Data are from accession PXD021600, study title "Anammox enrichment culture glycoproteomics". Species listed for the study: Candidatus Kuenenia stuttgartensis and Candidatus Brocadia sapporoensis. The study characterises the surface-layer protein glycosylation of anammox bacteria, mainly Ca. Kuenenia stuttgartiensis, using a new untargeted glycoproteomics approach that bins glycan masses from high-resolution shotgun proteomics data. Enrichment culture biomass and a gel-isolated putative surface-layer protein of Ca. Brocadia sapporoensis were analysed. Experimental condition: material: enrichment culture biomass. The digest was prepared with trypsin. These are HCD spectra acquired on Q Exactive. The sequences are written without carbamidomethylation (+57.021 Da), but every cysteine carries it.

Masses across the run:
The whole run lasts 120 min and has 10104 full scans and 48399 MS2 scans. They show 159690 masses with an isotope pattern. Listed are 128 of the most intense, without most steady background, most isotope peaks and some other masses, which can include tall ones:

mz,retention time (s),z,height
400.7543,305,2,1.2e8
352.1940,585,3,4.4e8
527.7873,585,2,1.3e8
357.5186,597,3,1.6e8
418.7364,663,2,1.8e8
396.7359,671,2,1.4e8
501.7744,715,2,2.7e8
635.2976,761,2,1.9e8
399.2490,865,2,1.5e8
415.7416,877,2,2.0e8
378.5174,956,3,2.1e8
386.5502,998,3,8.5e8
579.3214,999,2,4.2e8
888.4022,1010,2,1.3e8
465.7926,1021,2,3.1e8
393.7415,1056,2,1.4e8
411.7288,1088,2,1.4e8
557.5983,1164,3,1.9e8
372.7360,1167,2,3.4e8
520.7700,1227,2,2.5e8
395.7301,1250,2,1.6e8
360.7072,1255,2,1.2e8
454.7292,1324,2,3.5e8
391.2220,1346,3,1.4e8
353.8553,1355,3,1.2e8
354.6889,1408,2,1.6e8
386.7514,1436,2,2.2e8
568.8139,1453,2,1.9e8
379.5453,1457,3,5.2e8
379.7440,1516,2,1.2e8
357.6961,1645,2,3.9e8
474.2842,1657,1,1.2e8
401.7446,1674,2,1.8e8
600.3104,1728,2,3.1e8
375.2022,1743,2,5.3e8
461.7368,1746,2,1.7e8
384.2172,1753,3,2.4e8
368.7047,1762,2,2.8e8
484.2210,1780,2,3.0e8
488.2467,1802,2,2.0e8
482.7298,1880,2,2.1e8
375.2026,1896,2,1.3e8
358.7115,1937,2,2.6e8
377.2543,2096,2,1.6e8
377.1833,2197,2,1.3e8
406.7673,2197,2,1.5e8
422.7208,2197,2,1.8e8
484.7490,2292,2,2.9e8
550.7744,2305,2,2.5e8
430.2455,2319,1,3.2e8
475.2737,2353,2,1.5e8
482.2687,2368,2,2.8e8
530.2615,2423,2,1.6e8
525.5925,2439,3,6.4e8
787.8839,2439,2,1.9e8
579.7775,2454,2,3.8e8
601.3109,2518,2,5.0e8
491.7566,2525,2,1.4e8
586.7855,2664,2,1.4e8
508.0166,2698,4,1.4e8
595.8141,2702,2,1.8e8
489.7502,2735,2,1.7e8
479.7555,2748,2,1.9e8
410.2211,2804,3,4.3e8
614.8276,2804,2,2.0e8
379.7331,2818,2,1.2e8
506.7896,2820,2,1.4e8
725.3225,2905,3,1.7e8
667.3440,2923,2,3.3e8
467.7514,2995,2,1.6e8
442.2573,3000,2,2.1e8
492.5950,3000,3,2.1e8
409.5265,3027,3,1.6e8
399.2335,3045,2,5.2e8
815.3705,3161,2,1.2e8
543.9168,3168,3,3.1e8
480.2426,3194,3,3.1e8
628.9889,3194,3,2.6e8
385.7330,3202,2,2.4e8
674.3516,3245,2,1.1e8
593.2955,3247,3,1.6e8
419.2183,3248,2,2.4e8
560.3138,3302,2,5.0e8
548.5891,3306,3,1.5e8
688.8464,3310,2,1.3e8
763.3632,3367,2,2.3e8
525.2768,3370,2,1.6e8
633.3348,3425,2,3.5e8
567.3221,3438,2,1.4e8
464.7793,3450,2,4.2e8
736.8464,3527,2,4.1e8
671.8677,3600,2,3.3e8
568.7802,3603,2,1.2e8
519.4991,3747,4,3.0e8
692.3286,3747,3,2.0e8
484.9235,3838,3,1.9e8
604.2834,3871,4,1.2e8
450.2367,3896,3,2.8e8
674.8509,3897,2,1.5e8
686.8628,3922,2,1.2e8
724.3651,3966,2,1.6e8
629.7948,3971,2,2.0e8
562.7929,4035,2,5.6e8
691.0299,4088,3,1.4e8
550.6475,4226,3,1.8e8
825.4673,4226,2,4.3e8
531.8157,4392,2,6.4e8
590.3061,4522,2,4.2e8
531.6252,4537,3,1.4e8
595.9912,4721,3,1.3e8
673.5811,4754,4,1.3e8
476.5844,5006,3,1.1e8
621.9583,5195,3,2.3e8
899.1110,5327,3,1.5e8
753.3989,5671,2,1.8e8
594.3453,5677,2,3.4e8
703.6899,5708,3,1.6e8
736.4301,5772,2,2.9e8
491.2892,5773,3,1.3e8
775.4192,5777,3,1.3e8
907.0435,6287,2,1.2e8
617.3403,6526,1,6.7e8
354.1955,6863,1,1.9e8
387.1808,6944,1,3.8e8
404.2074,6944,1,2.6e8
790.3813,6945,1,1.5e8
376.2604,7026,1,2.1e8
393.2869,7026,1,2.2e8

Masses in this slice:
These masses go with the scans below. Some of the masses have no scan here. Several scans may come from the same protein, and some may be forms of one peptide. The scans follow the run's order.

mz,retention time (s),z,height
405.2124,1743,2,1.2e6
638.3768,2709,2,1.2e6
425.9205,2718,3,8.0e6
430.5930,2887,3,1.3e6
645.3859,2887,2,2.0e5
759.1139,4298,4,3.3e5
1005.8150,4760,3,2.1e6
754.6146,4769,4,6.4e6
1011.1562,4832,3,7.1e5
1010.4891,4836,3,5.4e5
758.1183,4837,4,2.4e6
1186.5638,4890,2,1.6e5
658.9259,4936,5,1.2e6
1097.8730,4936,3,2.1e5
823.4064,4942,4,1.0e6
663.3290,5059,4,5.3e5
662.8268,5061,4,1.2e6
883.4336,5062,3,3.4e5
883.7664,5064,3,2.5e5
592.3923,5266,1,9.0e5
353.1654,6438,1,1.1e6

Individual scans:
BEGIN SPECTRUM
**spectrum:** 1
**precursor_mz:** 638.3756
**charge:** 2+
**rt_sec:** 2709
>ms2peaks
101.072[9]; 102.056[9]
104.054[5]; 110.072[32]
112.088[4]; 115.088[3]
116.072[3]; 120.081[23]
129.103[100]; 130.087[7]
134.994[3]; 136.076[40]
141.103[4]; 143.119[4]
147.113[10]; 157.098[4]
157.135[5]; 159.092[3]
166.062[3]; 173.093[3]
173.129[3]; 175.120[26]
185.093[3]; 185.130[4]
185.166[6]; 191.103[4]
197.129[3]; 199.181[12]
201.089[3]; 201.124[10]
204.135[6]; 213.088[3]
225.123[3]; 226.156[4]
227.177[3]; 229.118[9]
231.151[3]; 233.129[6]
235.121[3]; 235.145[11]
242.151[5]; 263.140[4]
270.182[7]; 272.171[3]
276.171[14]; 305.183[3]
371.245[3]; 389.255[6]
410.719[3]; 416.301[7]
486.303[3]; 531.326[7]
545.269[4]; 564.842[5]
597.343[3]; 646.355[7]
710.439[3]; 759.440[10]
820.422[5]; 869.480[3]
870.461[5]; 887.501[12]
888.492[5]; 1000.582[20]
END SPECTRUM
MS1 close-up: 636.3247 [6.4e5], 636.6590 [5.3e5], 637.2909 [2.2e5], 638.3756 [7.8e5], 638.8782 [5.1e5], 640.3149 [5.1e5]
Rank 1: FKLQIDDIKR (99%)
Fragment annotation: {"175.12": "y1", "120.08": "immonium F", "1000.58": "y8", "276.17": "b2", "887.50": "y7", "759.44": "y6", "101.07": "immonium Q", "416.30": "y3", "646.36": "y5", "531.33": "y4", "389.26": "b3", "564.84": "y9++", "112.09": "immonium R-NH3", "869.48": "y7-H2O", "371.25": "b3-H2O"}

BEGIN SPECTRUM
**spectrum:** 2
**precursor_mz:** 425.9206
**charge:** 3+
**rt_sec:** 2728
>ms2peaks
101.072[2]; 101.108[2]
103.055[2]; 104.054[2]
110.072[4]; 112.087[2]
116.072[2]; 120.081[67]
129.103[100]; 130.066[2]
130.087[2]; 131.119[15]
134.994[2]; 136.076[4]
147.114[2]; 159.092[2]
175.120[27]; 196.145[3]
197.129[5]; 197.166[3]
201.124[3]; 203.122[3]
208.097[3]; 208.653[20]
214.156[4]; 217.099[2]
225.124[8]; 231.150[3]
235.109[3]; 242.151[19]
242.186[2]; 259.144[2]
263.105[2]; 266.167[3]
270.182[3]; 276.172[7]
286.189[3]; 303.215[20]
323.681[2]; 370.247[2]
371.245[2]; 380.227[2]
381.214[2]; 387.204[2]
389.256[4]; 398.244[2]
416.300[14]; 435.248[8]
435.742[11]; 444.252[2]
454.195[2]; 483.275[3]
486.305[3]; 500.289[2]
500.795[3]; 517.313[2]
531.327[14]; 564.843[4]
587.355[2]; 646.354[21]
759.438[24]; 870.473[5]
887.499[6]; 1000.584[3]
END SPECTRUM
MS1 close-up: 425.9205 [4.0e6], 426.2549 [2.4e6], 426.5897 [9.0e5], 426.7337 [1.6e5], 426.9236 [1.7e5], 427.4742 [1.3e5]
Same neutral mass as scan 1, at another charge and at about the same time. Shared peaks include that scan's y1, y3, y4, y5, y6, y7, y8 and y9++.
Rank 1: FKLQIDDIKR (99%)
Fragment annotation: {"120.08": "immonium F", "175.12": "y1", "759.44": "y6", "646.35": "y5", "303.22": "y2", "208.65": "y3++", "242.15": "internal LQ", "416.30": "y3", "531.33": "y4", "435.74": "y7-NH3++", "435.25": "y7-H2O++", "276.17": "b2", "887.50": "y7", "870.47": "y7-NH3", "214.16": "internal LQ-CO", "389.26": "b3", "564.84": "y9++", "266.17": "y4++", "286.19": "y2-NH3", "500.80": "y8++", "1000.58": "y8", "323.68": "y5++", "259.14": "b2-NH3", "101.07": "immonium Q", "500.29": "b4-NH3", "517.31": "b4", "112.09": "immonium R-NH3", "242.19": "internal KL", "101.11": "immonium K", "444.25": "y7++", "371.25": "b3-H2O", "380.23": "y6++", "370.25": "internal KLQ"}

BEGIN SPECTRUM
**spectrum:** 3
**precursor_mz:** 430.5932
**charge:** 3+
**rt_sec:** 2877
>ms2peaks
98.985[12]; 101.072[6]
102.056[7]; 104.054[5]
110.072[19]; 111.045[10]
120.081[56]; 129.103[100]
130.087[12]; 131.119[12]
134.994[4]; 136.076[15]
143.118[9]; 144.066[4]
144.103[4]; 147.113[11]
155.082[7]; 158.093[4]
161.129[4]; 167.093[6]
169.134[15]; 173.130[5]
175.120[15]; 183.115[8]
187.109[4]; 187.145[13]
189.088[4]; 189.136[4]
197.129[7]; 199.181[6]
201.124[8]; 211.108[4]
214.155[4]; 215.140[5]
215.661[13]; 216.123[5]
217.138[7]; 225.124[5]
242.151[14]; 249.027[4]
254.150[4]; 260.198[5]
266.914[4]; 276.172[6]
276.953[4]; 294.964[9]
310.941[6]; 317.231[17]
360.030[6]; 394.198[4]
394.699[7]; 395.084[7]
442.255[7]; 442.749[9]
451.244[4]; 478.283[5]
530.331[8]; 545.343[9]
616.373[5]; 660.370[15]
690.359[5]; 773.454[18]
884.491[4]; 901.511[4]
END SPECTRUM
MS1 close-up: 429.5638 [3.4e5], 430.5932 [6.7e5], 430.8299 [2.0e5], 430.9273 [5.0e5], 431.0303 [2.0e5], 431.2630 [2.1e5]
Relative to scan 2, the neutral mass is about 14.02 Da heavier. Shared peaks include that scan's b2 and y1. Shifted by that mass, divided by the ion's charge: that scan's y2 to 317.23, y3++ to 215.66, y4 to 545.34, y5 to 660.37, y6 to 773.45.
Rank 1: FKLQIDDIK[+14.0157]R (85%)
Fragment annotation: {"120.08": "immonium F", "773.45": "y6", "317.23": "y2", "660.37": "y5", "175.12": "y1", "215.66": "y3++", "545.34": "y4", "442.75": "y7-NH3++", "442.26": "y7-H2O++", "276.17": "b2", "101.07": "immonium Q", "901.51": "y7", "158.09": "y1-NH3", "884.49": "y7-NH3"}

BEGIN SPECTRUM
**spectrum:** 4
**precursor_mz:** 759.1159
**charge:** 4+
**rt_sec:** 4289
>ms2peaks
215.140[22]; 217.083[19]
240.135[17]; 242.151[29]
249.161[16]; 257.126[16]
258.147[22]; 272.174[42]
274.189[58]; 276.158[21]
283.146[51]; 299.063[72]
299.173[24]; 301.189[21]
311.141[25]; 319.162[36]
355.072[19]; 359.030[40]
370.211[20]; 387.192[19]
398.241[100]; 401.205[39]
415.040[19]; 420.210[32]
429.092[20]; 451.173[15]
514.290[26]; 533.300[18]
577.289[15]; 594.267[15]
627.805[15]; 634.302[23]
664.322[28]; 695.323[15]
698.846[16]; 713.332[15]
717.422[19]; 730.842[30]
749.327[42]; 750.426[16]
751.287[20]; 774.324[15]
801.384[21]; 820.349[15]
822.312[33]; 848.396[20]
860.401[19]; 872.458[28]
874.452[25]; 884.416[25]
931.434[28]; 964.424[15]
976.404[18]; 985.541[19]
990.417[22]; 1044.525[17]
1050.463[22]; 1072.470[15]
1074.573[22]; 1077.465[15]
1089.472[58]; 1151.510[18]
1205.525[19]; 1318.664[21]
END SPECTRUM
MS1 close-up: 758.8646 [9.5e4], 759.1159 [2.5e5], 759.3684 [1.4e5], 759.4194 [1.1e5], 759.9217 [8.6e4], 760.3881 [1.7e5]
Rank 1: VSEAEKNSEDLAGQIAALQEM[+15.9949]HSATEEK via the M+2 peak (90%)
Fragment annotation: {"1089.47": "b10", "730.84": "y13++", "664.32": "y6", "884.42": "y8-CH4SO", "258.15": "y2-H2O", "276.16": "y2", "801.38": "y7", "387.19": "b4", "1205.53": "y10", "698.85": "y13-CH4SO++", "1077.47": "y9", "577.29": "y5", "695.32": "y12++", "594.27": "y10-H2O++", "1072.47": "b10-NH3"}

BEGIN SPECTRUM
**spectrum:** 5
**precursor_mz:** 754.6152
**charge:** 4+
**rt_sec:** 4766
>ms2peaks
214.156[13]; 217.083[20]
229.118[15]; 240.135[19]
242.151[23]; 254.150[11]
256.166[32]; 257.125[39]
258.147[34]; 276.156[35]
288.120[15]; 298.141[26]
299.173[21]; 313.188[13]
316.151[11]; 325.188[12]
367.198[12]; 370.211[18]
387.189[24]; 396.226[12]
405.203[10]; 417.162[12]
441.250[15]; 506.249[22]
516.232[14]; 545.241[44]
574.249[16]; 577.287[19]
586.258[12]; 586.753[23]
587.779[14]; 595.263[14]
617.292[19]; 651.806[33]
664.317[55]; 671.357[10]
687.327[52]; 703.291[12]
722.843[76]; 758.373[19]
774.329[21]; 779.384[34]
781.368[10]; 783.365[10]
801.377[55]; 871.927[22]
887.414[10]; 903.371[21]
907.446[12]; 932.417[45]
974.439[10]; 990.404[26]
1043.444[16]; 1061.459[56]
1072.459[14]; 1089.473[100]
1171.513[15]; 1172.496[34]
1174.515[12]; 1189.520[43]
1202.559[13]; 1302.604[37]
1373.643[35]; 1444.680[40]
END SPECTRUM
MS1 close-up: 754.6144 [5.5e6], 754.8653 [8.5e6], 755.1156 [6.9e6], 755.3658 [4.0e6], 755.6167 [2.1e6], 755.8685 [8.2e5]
Rank 1: VSEAEKNSEDLAGQIAALQEMHSATEEK (99%)
Fragment annotation: {"1089.47": "b10", "722.84": "y13++", "1061.46": "y9", "801.38": "y7", "664.32": "y6", "687.33": "y12++", "932.42": "y8", "545.24": "b10++", "1189.52": "y10", "1444.68": "y13", "257.13": "internal AGQ", "1302.60": "y11", "1373.64": "y12", "276.16": "y2", "779.38": "y14++", "1172.50": "y10-NH3", "258.15": "y2-H2O", "651.81": "y11++", "256.17": "internal IAA", "298.14": "b3-H2O", "387.19": "b4", "242.15": "internal QI", "586.75": "y10-NH3++", "871.93": "y16++", "506.25": "y4", "299.17": "internal GQI", "217.08": "internal SE", "758.37": "b7", "577.29": "y5", "370.21": "internal LAGQ", "1043.44": "y9-H2O", "288.12": "internal SEA", "1171.51": "y10-H2O", "229.12": "internal DL", "516.23": "b5", "595.26": "y10++", "214.16": "internal QI-CO", "1202.56": "b11", "313.19": "internal QIA", "907.45": "y17++", "586.26": "y10-H2O++", "417.16": "internal SEAE", "316.15": "b3", "405.20": "y3", "783.37": "y7-H2O", "974.44": "b9"}

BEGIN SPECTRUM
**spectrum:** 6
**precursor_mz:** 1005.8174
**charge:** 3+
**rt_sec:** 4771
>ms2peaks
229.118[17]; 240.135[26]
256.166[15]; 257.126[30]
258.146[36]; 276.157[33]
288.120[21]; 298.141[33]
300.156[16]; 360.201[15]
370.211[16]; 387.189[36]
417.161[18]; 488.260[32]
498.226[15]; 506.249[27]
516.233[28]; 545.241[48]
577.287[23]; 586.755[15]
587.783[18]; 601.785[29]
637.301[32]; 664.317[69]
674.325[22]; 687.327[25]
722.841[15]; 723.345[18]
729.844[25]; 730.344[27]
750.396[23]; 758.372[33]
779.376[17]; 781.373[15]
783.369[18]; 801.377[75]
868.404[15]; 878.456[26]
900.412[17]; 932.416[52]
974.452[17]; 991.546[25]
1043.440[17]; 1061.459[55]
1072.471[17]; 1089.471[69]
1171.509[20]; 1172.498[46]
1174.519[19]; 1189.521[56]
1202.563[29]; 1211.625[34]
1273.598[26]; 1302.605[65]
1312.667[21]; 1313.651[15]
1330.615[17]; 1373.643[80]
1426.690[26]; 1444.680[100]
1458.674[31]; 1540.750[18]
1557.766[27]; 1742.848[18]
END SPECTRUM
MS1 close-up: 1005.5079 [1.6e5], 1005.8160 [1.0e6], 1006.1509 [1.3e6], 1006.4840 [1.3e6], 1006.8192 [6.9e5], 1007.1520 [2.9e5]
The same neutral mass as scan 5, in a different charge state and at about the same time. Shared peaks include scan 5's y8, y9, y10, y11, y12, y12++, y13 and y13++.
Rank 1: VSEAEKNSEDLAGQIAALQEMHSATEEK (99%)
Fragment annotation: {"1444.68": "y13", "1373.64": "y12", "801.38": "y7", "664.32": "y6", "1089.47": "b10", "1302.61": "y11", "1189.52": "y10", "1061.46": "y9", "932.42": "y8", "545.24": "b10++", "1172.50": "y10-NH3", "258.15": "y2-H2O", "387.19": "b4", "276.16": "y2", "298.14": "b3-H2O", "758.37": "b7", "637.30": "b12++", "1458.67": "b14", "257.13": "internal AGQ", "1202.56": "b11", "601.79": "b11++", "516.23": "b5", "1557.77": "y14", "506.25": "y4", "730.34": "b14++ isotope", "1273.60": "b12", "687.33": "y12++", "729.84": "b14++", "577.29": "y5", "288.12": "internal SEA", "1171.51": "y10-H2O", "417.16": "internal SEAE", "783.37": "y7-H2O", "1540.75": "y14-NH3", "723.35": "y13++ isotope", "1742.85": "y16", "974.45": "b9", "229.12": "internal DL", "1330.62": "b13", "370.21": "internal LAGQ", "300.16": "internal DLA", "586.76": "y10-NH3++", "722.84": "y13++", "256.17": "internal IAA", "498.23": "b5-H2O"}

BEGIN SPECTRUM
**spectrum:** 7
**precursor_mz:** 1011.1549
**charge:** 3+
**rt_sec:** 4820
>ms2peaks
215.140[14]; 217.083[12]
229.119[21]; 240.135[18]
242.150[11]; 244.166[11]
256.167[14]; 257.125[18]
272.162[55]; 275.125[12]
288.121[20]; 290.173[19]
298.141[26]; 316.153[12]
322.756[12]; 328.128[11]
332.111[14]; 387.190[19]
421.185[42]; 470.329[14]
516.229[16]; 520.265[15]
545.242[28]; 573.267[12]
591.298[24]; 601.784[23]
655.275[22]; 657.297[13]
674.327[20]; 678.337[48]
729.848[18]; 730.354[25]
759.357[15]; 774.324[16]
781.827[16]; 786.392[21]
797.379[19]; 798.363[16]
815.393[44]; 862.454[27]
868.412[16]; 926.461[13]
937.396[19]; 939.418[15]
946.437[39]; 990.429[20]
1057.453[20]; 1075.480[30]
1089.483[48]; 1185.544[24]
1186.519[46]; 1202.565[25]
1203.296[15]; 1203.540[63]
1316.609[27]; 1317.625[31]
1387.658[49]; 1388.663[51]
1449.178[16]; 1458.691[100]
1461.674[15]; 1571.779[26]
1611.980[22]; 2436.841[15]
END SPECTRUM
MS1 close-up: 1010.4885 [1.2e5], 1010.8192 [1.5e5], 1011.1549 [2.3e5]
Against scan 5, this peptide measures about 16.01 Da heavier. Shared peaks include scan 5's b3, b4, b5, b10, b10++ and b11.
Rank 1: VSEAEKNSEDLAGQIAALQEM[+15.9949]HSATEEK (90%)
Fragment annotation: {"1458.69": "b14", "1089.48": "b10", "545.24": "b10++", "298.14": "b3-H2O", "1571.78": "b15", "730.35": "b14++ isotope", "1202.57": "b11", "1185.54": "b11-NH3", "601.78": "b11++", "786.39": "b15++", "288.12": "internal SEA", "387.19": "b4", "729.85": "b14++", "257.13": "internal AGQ", "516.23": "b5", "332.11": "internal SED", "256.17": "internal IAA", "657.30": "b13-NH3++", "316.15": "b3", "242.15": "internal LAG"}

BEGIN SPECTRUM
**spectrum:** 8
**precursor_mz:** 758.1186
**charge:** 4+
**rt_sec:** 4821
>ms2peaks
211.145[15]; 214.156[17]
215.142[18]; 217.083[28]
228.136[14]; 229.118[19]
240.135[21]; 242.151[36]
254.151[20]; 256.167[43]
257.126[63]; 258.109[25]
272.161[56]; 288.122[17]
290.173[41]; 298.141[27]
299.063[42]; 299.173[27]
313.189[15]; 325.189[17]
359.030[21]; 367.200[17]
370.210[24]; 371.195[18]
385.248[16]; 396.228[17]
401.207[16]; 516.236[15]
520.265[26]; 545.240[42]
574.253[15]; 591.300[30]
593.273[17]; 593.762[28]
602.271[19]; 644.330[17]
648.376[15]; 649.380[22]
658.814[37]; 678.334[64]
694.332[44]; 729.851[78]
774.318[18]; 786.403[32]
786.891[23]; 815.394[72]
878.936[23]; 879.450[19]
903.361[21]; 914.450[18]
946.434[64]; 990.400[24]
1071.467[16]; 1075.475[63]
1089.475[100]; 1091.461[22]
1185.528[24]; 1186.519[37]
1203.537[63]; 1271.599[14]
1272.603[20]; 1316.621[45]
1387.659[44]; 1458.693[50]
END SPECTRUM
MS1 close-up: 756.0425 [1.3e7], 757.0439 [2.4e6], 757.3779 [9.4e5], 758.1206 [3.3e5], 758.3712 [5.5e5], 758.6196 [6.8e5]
Against scan 5, this peptide measures about 14.01 Da heavier. The peaks in common include scan 5's b5, b10 and b10++. Shifted by that mass: that scan's y2 to 290.17, y4 to 520.27, y5 to 591.30, y6 to 678.33, y7 to 815.39.
Rank 1: VSEAEKNSEDLAGQIAALQEMHSATEE[+14.0157]K (85%)
Fragment annotation: {"1089.48": "b10", "729.85": "b14++", "815.39": "y7", "946.43": "y8", "678.33": "y6", "1075.48": "y9", "257.13": "internal AGQ", "1203.54": "y10", "272.16": "y2-H2O", "1458.69": "b14", "1316.62": "y11", "694.33": "y12++", "1387.66": "y12", "256.17": "internal IAA", "545.24": "b10++", "290.17": "y2", "1186.52": "y10-NH3", "658.81": "y11++", "242.15": "internal QI", "786.40": "y14++", "591.30": "y5", "217.08": "internal SE", "593.76": "y10-NH3++", "299.17": "internal GQI", "298.14": "b3-H2O", "520.27": "y4", "258.11": "internal QE", "1185.53": "b11-NH3", "370.21": "internal LAGQ", "878.94": "y16++", "602.27": "y10++", "229.12": "internal DL", "914.45": "y17++", "371.20": "internal LQE", "288.12": "internal SEA", "644.33": "b6", "214.16": "internal QI-CO", "593.27": "b11-NH3++", "1071.47": "b10-H2O", "401.21": "y3-H2O", "313.19": "internal QIA", "516.24": "b5"}

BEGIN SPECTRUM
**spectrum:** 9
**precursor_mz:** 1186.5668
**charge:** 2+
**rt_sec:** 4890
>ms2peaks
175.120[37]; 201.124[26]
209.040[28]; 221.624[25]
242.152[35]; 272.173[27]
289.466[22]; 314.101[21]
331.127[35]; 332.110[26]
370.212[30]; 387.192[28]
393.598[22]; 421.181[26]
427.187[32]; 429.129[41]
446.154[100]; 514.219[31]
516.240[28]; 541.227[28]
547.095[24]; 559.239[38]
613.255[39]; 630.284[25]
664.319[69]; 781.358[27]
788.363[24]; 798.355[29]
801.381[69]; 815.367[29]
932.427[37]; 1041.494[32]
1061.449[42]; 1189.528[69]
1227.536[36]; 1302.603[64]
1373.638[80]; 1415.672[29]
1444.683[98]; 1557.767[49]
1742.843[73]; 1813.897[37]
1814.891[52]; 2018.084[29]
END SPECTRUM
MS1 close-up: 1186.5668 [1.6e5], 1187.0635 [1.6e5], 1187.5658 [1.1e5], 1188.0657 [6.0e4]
Compared with scan 6, this peptide measures about 643.31 Da lighter. The peaks in common include that scan's y8, y9, y10, y11, y12, y13, y14 and y16. Shifted by that mass: scan 6's b10 to 446.15 (b4 here), b11 to 559.24 (b5 here), b12 to 630.28 (b6 here), b14 to 815.37 (b8 here).
Rank 1: NSEDLAGQIAALQEMHSATEEK (99%)
Fragment annotation: {"446.15": "b4", "1444.68": "y13", "1373.64": "y12", "1742.84": "y16", "664.32": "y6", "801.38": "y7", "1189.53": "y10", "1302.60": "y11", "1814.89": "y17 isotope", "1557.77": "y14", "1061.45": "y9", "429.13": "b4-NH3", "613.26": "b6-NH3", "559.24": "b5", "932.43": "y8", "1813.90": "y17", "242.15": "internal QI", "331.13": "b3", "370.21": "internal LAGQ", "815.37": "b8", "541.23": "b5-H2O", "387.19": "y3-H2O", "332.11": "internal SED", "630.28": "b6", "314.10": "b3-NH3"}

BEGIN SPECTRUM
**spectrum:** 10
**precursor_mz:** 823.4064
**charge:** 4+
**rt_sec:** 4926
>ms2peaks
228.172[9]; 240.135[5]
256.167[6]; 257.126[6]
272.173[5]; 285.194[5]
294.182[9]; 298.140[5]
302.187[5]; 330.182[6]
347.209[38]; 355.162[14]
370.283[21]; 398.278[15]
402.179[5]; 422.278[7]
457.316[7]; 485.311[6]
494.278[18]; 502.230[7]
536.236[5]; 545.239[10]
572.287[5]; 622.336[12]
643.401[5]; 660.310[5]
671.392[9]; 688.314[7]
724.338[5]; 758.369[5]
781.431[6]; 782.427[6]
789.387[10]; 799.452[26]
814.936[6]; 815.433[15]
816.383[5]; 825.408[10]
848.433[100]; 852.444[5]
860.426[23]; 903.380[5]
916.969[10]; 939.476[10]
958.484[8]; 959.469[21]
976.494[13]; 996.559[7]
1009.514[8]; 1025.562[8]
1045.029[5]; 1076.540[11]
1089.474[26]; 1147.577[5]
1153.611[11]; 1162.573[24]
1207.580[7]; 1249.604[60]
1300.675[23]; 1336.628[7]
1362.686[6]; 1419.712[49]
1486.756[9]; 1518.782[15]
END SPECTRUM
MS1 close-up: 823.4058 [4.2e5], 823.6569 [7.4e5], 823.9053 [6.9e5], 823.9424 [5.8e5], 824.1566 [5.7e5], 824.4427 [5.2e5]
Compared with scan 5, this peptide measures about 275.16 Da heavier. Recurring here: that scan's b7, b10 and b10++. Shifted by that mass: scan 5's y5 to 852.44 (y7 here), y6 to 939.48 (y8 here), y7 to 1076.54 (y9 here), y8 to 1207.58 (y10 here), y9 to 1336.63 (y11 here).
Rank 1: VSEAEKNSEDLAGQIAALQEMHSATEEKFK (90%)
Fragment annotation: {"1089.47": "b10", "860.43": "y15++", "1076.54": "y9", "939.48": "y8", "916.97": "y16++", "545.24": "b10++", "789.39": "y13++", "294.18": "y2", "1009.51": "y18++", "1207.58": "y10", "422.28": "y3", "1336.63": "y11", "257.13": "internal AGQ", "256.17": "internal IAA", "660.31": "y11-NH3++", "724.34": "y12-NH3++", "758.37": "b7", "816.38": "y14-NH3++", "852.44": "y7", "298.14": "b3-H2O", "1045.03": "y19++", "536.24": "b10-H2O++"}

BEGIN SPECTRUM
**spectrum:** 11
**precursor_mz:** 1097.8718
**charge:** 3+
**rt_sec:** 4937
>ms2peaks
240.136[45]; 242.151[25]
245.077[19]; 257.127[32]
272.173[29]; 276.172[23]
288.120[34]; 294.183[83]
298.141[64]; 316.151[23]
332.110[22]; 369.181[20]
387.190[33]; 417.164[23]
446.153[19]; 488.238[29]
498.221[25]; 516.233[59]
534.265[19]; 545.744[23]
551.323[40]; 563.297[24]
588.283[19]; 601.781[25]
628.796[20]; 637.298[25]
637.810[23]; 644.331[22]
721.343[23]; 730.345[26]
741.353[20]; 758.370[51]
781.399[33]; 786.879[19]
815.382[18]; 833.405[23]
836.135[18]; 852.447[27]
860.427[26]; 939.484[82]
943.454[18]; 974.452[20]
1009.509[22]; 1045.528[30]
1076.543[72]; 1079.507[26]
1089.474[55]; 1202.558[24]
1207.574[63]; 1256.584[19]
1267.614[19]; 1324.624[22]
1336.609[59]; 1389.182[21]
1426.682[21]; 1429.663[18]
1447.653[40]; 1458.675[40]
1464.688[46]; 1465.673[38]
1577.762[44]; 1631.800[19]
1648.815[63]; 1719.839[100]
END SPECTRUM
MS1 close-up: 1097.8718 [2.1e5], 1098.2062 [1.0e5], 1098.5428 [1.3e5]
Rank 1: VSEAEKNSEDLAGQIAALQEMHSATEEKFK via the M+1 peak (80%); or VSEAEKNSEDLAGQ[+0.9840]IAALQEMHSATEEKFK (10%)
Either deamidation, or the instrument picked a heavier isotope.
Fragment annotation, taking the likeliest candidate: {"1719.84": "y15", "294.18": "y2", "939.48": "y8", "1076.54": "y9", "298.14": "b3-H2O", "1648.82": "y14", "1207.57": "y10", "1336.61": "y11", "516.23": "b5", "1089.47": "b10", "758.37": "b7", "1464.69": "y12", "1577.76": "y13", "1458.68": "b14", "551.32": "y4", "1447.65": "y12-NH3", "288.12": "internal SEA", "387.19": "b4", "781.40": "y6", "257.13": "internal AGQ", "488.24": "a5", "852.45": "y7", "860.43": "y15++", "498.22": "b5-H2O", "242.15": "internal QI", "601.78": "b11++", "637.30": "b12++", "1202.56": "b11", "417.16": "internal SEAE", "276.17": "y2-H2O", "316.15": "b3", "332.11": "internal SED", "1009.51": "y18++", "644.33": "b6", "628.80": "b12-NH3++", "369.18": "b4-H2O", "974.45": "b9", "741.35": "b7-NH3", "1631.80": "y14-NH3", "1256.58": "b12-NH3", "446.15": "internal NSED", "245.08": "internal ED"}

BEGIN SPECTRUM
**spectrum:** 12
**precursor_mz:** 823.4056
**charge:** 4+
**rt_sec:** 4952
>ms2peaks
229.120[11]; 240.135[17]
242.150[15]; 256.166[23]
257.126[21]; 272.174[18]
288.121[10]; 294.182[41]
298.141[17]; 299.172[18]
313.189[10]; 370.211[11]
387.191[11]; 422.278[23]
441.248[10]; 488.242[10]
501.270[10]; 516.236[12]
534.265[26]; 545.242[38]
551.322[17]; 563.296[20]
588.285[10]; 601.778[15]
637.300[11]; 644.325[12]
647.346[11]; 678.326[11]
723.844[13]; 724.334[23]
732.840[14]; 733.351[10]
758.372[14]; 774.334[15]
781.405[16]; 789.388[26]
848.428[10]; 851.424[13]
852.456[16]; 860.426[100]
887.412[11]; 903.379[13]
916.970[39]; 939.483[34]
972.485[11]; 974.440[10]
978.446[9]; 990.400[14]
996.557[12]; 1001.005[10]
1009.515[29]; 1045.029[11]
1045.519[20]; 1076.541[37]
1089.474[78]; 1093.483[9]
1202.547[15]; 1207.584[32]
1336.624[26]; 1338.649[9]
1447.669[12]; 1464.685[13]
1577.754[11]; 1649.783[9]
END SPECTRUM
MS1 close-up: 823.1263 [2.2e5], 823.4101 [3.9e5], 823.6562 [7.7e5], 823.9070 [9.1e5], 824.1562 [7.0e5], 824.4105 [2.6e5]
The same precursor as scan 10 and at about the same time. The peaks in common include scan 10's y9, y10, y11, y13++, y15++, y16++, y18++ and y19++.
Rank 1: VSEAEKNSEDLAGQIAALQEMHSATEEKFK (99%)
Fragment annotation: {"860.43": "y15++", "1089.47": "b10", "294.18": "y2", "916.97": "y16++", "545.24": "b10++", "1076.54": "y9", "939.48": "y8", "1207.58": "y10", "1009.52": "y18++", "1336.62": "y11", "789.39": "y13++", "422.28": "y3", "256.17": "internal IAA", "724.33": "y12-NH3++", "257.13": "internal AGQ", "299.17": "internal GQI", "298.14": "b3-H2O", "551.32": "y4", "852.46": "y7", "781.41": "y6", "601.78": "b11++", "1202.55": "b11", "242.15": "internal QI", "758.37": "b7", "732.84": "y12++", "851.42": "y15-H2O++", "1464.69": "y12", "723.84": "y12-H2O++", "516.24": "b5", "1447.67": "y12-NH3", "644.33": "b6", "387.19": "b4", "1045.03": "y19++", "972.49": "y17-NH3++", "637.30": "b12++", "1577.75": "y13", "229.12": "internal DL", "370.21": "internal LAGQ", "313.19": "internal QIA", "974.44": "b9", "1001.01": "y18-NH3++", "288.12": "internal SEA"}

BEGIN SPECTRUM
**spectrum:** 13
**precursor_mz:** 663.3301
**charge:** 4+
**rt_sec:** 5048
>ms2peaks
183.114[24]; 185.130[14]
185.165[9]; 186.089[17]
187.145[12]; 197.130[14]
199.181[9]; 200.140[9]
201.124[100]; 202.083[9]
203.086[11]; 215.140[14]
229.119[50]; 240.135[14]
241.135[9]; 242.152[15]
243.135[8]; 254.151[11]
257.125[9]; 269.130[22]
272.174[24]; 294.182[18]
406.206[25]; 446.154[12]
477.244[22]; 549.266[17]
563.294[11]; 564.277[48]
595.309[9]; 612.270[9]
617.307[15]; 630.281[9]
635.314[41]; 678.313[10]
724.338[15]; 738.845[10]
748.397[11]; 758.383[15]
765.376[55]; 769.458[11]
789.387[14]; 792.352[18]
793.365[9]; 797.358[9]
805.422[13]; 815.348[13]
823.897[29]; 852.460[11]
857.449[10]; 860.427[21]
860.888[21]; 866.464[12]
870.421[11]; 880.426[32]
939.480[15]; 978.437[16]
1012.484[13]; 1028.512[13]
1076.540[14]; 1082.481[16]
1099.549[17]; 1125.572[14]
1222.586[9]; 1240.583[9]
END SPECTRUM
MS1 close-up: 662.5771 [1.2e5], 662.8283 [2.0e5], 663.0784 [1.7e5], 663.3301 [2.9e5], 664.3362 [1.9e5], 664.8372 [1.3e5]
Rank 1: NSEDLAGQIAALQEMHSATEEKFK via the M+3 peak (90%)
Fragment annotation: {"860.43": "y15++", "294.18": "y2", "939.48": "y8", "724.34": "y12-NH3++", "789.39": "y13++", "1076.54": "y9", "815.35": "b8", "446.15": "b4", "630.28": "b6", "612.27": "b6-H2O", "202.08": "b2"}

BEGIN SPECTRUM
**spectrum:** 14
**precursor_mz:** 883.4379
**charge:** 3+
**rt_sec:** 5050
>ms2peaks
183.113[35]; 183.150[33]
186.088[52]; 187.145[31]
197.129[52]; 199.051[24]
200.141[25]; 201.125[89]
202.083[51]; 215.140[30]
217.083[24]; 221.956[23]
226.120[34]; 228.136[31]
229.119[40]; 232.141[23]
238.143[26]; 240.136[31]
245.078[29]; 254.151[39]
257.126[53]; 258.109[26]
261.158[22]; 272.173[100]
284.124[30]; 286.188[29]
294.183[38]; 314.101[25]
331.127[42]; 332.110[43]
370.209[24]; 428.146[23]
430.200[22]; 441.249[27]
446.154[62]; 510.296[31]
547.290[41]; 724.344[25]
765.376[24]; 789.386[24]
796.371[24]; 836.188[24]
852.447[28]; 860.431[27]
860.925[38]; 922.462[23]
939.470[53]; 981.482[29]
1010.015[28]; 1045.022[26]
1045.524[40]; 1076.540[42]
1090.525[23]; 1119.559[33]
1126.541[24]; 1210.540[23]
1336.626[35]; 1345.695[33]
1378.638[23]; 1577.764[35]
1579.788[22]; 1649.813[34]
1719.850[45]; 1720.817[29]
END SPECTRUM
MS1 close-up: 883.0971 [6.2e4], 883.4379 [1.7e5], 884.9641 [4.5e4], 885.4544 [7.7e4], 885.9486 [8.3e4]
Rank 1: NSEDLAGQIAALQEMHSATEEKFK via the M+1 peak (80%); or NSEDLAGQ[+0.9840]IAALQEMHSATEEKFK (10%)
Either deamidation, or the instrument picked a heavier isotope.
Fragment annotation, taking the likeliest candidate: {"446.15": "b4", "939.47": "y8", "257.13": "internal AGQ", "202.08": "b2", "1719.85": "y15", "332.11": "internal SED", "331.13": "b3", "1076.54": "y9", "1045.52": "y19++ isotope", "860.93": "y15++ isotope", "294.18": "y2", "1336.63": "y11", "1577.76": "y13", "981.48": "b10-H2O", "852.45": "y7", "860.43": "y15++", "1045.02": "y19++", "314.10": "b3-NH3", "789.39": "y13++", "370.21": "internal LAGQ", "428.15": "b4-H2O", "922.46": "y8-NH3"}

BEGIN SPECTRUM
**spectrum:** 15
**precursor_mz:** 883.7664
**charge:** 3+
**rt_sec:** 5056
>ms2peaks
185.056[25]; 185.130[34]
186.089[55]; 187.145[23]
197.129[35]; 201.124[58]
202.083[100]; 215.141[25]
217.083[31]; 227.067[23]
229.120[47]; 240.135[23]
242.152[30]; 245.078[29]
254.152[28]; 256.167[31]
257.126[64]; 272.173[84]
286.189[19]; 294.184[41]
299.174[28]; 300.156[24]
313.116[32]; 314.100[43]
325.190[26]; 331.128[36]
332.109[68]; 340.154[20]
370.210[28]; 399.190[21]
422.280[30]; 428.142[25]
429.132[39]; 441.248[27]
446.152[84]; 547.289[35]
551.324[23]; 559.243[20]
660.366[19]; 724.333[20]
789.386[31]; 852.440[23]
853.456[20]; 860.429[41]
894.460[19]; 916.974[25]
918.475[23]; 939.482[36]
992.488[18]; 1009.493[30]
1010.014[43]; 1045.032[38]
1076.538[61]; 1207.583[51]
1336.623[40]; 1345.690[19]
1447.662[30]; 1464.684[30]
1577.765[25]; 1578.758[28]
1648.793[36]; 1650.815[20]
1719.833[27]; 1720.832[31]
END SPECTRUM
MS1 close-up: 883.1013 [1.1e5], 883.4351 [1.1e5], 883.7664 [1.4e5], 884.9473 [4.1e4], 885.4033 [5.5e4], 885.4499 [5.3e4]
Rank 1: NSEDLAGQIAALQEMHSATEEKFK via the M+2 peak (99%)
Fragment annotation: {"202.08": "b2", "446.15": "b4", "332.11": "internal SED", "257.13": "internal AGQ", "1076.54": "y9", "201.12": "internal DL-CO", "186.09": "internal GQ", "1207.58": "y10", "229.12": "internal DL", "314.10": "b3-NH3", "860.43": "y15++", "294.18": "y2", "1336.62": "y11", "429.13": "b4-NH3", "1045.03": "y19++", "939.48": "y8", "1648.79": "y14", "331.13": "b3", "185.13": "internal LA", "313.12": "b3-H2O", "1720.83": "y15 isotope", "789.39": "y13++", "217.08": "internal SE", "256.17": "internal IAA", "1447.66": "y12-NH3", "1464.68": "y12", "242.15": "internal QI", "1009.49": "y18++", "422.28": "y3", "245.08": "internal ED", "1578.76": "y13 isotope", "299.17": "internal GQI", "370.21": "internal LAGQ", "1719.83": "y15", "1577.77": "y13", "185.06": "b2-NH3", "428.14": "b4-H2O", "916.97": "y16++", "300.16": "internal DLA", "852.44": "y7", "227.07": "internal ED-H2O", "551.32": "y4", "559.24": "b5", "724.33": "y12-NH3++"}

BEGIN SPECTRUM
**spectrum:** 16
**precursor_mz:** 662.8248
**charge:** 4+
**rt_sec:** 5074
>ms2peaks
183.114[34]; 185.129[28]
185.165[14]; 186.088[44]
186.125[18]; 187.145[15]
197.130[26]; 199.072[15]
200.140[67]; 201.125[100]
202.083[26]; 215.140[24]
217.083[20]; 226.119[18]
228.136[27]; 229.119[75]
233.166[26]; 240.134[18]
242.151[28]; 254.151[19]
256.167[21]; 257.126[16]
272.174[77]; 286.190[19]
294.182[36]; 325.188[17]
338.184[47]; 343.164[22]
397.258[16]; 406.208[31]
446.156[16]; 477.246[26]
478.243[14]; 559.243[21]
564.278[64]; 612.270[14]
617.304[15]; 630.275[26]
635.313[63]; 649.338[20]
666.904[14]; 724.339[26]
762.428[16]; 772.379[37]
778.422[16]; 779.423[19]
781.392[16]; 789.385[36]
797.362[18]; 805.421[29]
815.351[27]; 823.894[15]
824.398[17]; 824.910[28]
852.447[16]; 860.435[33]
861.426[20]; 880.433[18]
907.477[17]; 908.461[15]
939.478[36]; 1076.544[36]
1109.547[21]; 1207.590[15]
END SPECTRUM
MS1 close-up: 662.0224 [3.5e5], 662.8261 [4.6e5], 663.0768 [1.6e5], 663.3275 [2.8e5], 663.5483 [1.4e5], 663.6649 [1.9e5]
Rank 1: NSEDLAGQIAALQEMHSATEEKFK via the M+1 peak (98%)
Fragment annotation: {"939.48": "y8", "1076.54": "y9", "294.18": "y2", "789.39": "y13++", "860.44": "y15++", "242.15": "internal LAG", "824.91": "y14++", "815.35": "b8", "630.28": "b6", "202.08": "b2", "724.34": "y12-NH3++", "256.17": "internal IAA", "559.24": "b5", "797.36": "b8-H2O", "257.13": "internal AGQ", "446.16": "b4", "852.45": "y7", "1207.59": "y10", "908.46": "y16-NH3++", "612.27": "b6-H2O"}

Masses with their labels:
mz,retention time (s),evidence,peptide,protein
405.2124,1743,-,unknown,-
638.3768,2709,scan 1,FKLQIDDIKR,Exonuclease SbcC (Q1PZM2)
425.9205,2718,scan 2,FKLQIDDIKR,Exonuclease SbcC (Q1PZM2)
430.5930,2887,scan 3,FKLQIDDIK[+14.0157]R,Exonuclease SbcC (Q1PZM2)
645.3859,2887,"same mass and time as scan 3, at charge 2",FKLQIDDIK[+14.0157]R,Exonuclease SbcC (Q1PZM2)
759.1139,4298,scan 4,VSEAEKNSEDLAGQIAALQEM[+15.9949]HSATEEK via the M+2 peak,Exonuclease SbcC (Q1PZM2)
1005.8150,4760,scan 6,VSEAEKNSEDLAGQIAALQEMHSATEEK,Exonuclease SbcC (Q1PZM2)
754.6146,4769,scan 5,VSEAEKNSEDLAGQIAALQEMHSATEEK,Exonuclease SbcC (Q1PZM2)
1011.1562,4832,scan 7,VSEAEKNSEDLAGQIAALQEM[+15.9949]HSATEEK,Exonuclease SbcC (Q1PZM2)
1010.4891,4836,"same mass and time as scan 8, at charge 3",VSEAEKNSEDLAGQIAALQEMHSATEE[+14.0157]K,Exonuclease SbcC (Q1PZM2)
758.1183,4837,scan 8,VSEAEKNSEDLAGQIAALQEMHSATEE[+14.0157]K,Exonuclease SbcC (Q1PZM2)
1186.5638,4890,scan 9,NSEDLAGQIAALQEMHSATEEK,Exonuclease SbcC (Q1PZM2)
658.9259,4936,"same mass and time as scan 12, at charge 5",VSEAEKNSEDLAGQIAALQEMHSATEEKFK,Exonuclease SbcC (Q1PZM2)
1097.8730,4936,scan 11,VSEAEKNSEDLAGQIAALQEMHSATEEKFK via the M+1 peak (uncertain),Exonuclease SbcC (Q1PZM2)
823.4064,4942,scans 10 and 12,VSEAEKNSEDLAGQIAALQEMHSATEEKFK,Exonuclease SbcC (Q1PZM2)
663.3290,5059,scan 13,NSEDLAGQIAALQEMHSATEEKFK via the M+3 peak,Exonuclease SbcC (Q1PZM2)
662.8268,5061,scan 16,NSEDLAGQIAALQEMHSATEEKFK via the M+1 peak,Exonuclease SbcC (Q1PZM2)
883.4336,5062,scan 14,NSEDLAGQIAALQEMHSATEEKFK via the M+1 peak (uncertain),Exonuclease SbcC (Q1PZM2)
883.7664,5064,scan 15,NSEDLAGQIAALQEMHSATEEKFK via the M+2 peak,Exonuclease SbcC (Q1PZM2)
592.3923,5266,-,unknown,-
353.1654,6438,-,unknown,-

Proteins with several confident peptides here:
- Scans 1, 2, 3, 4, 5, 6, 7, 8, 9, 10, 11, 12, 13, 14, 15 and 16: 5 peptides of Exonuclease SbcC (KsCSTR_07100, Q1PZM2, Kuenenia stuttgartiensis). These scans cover residues 127-164 of its 269 residues.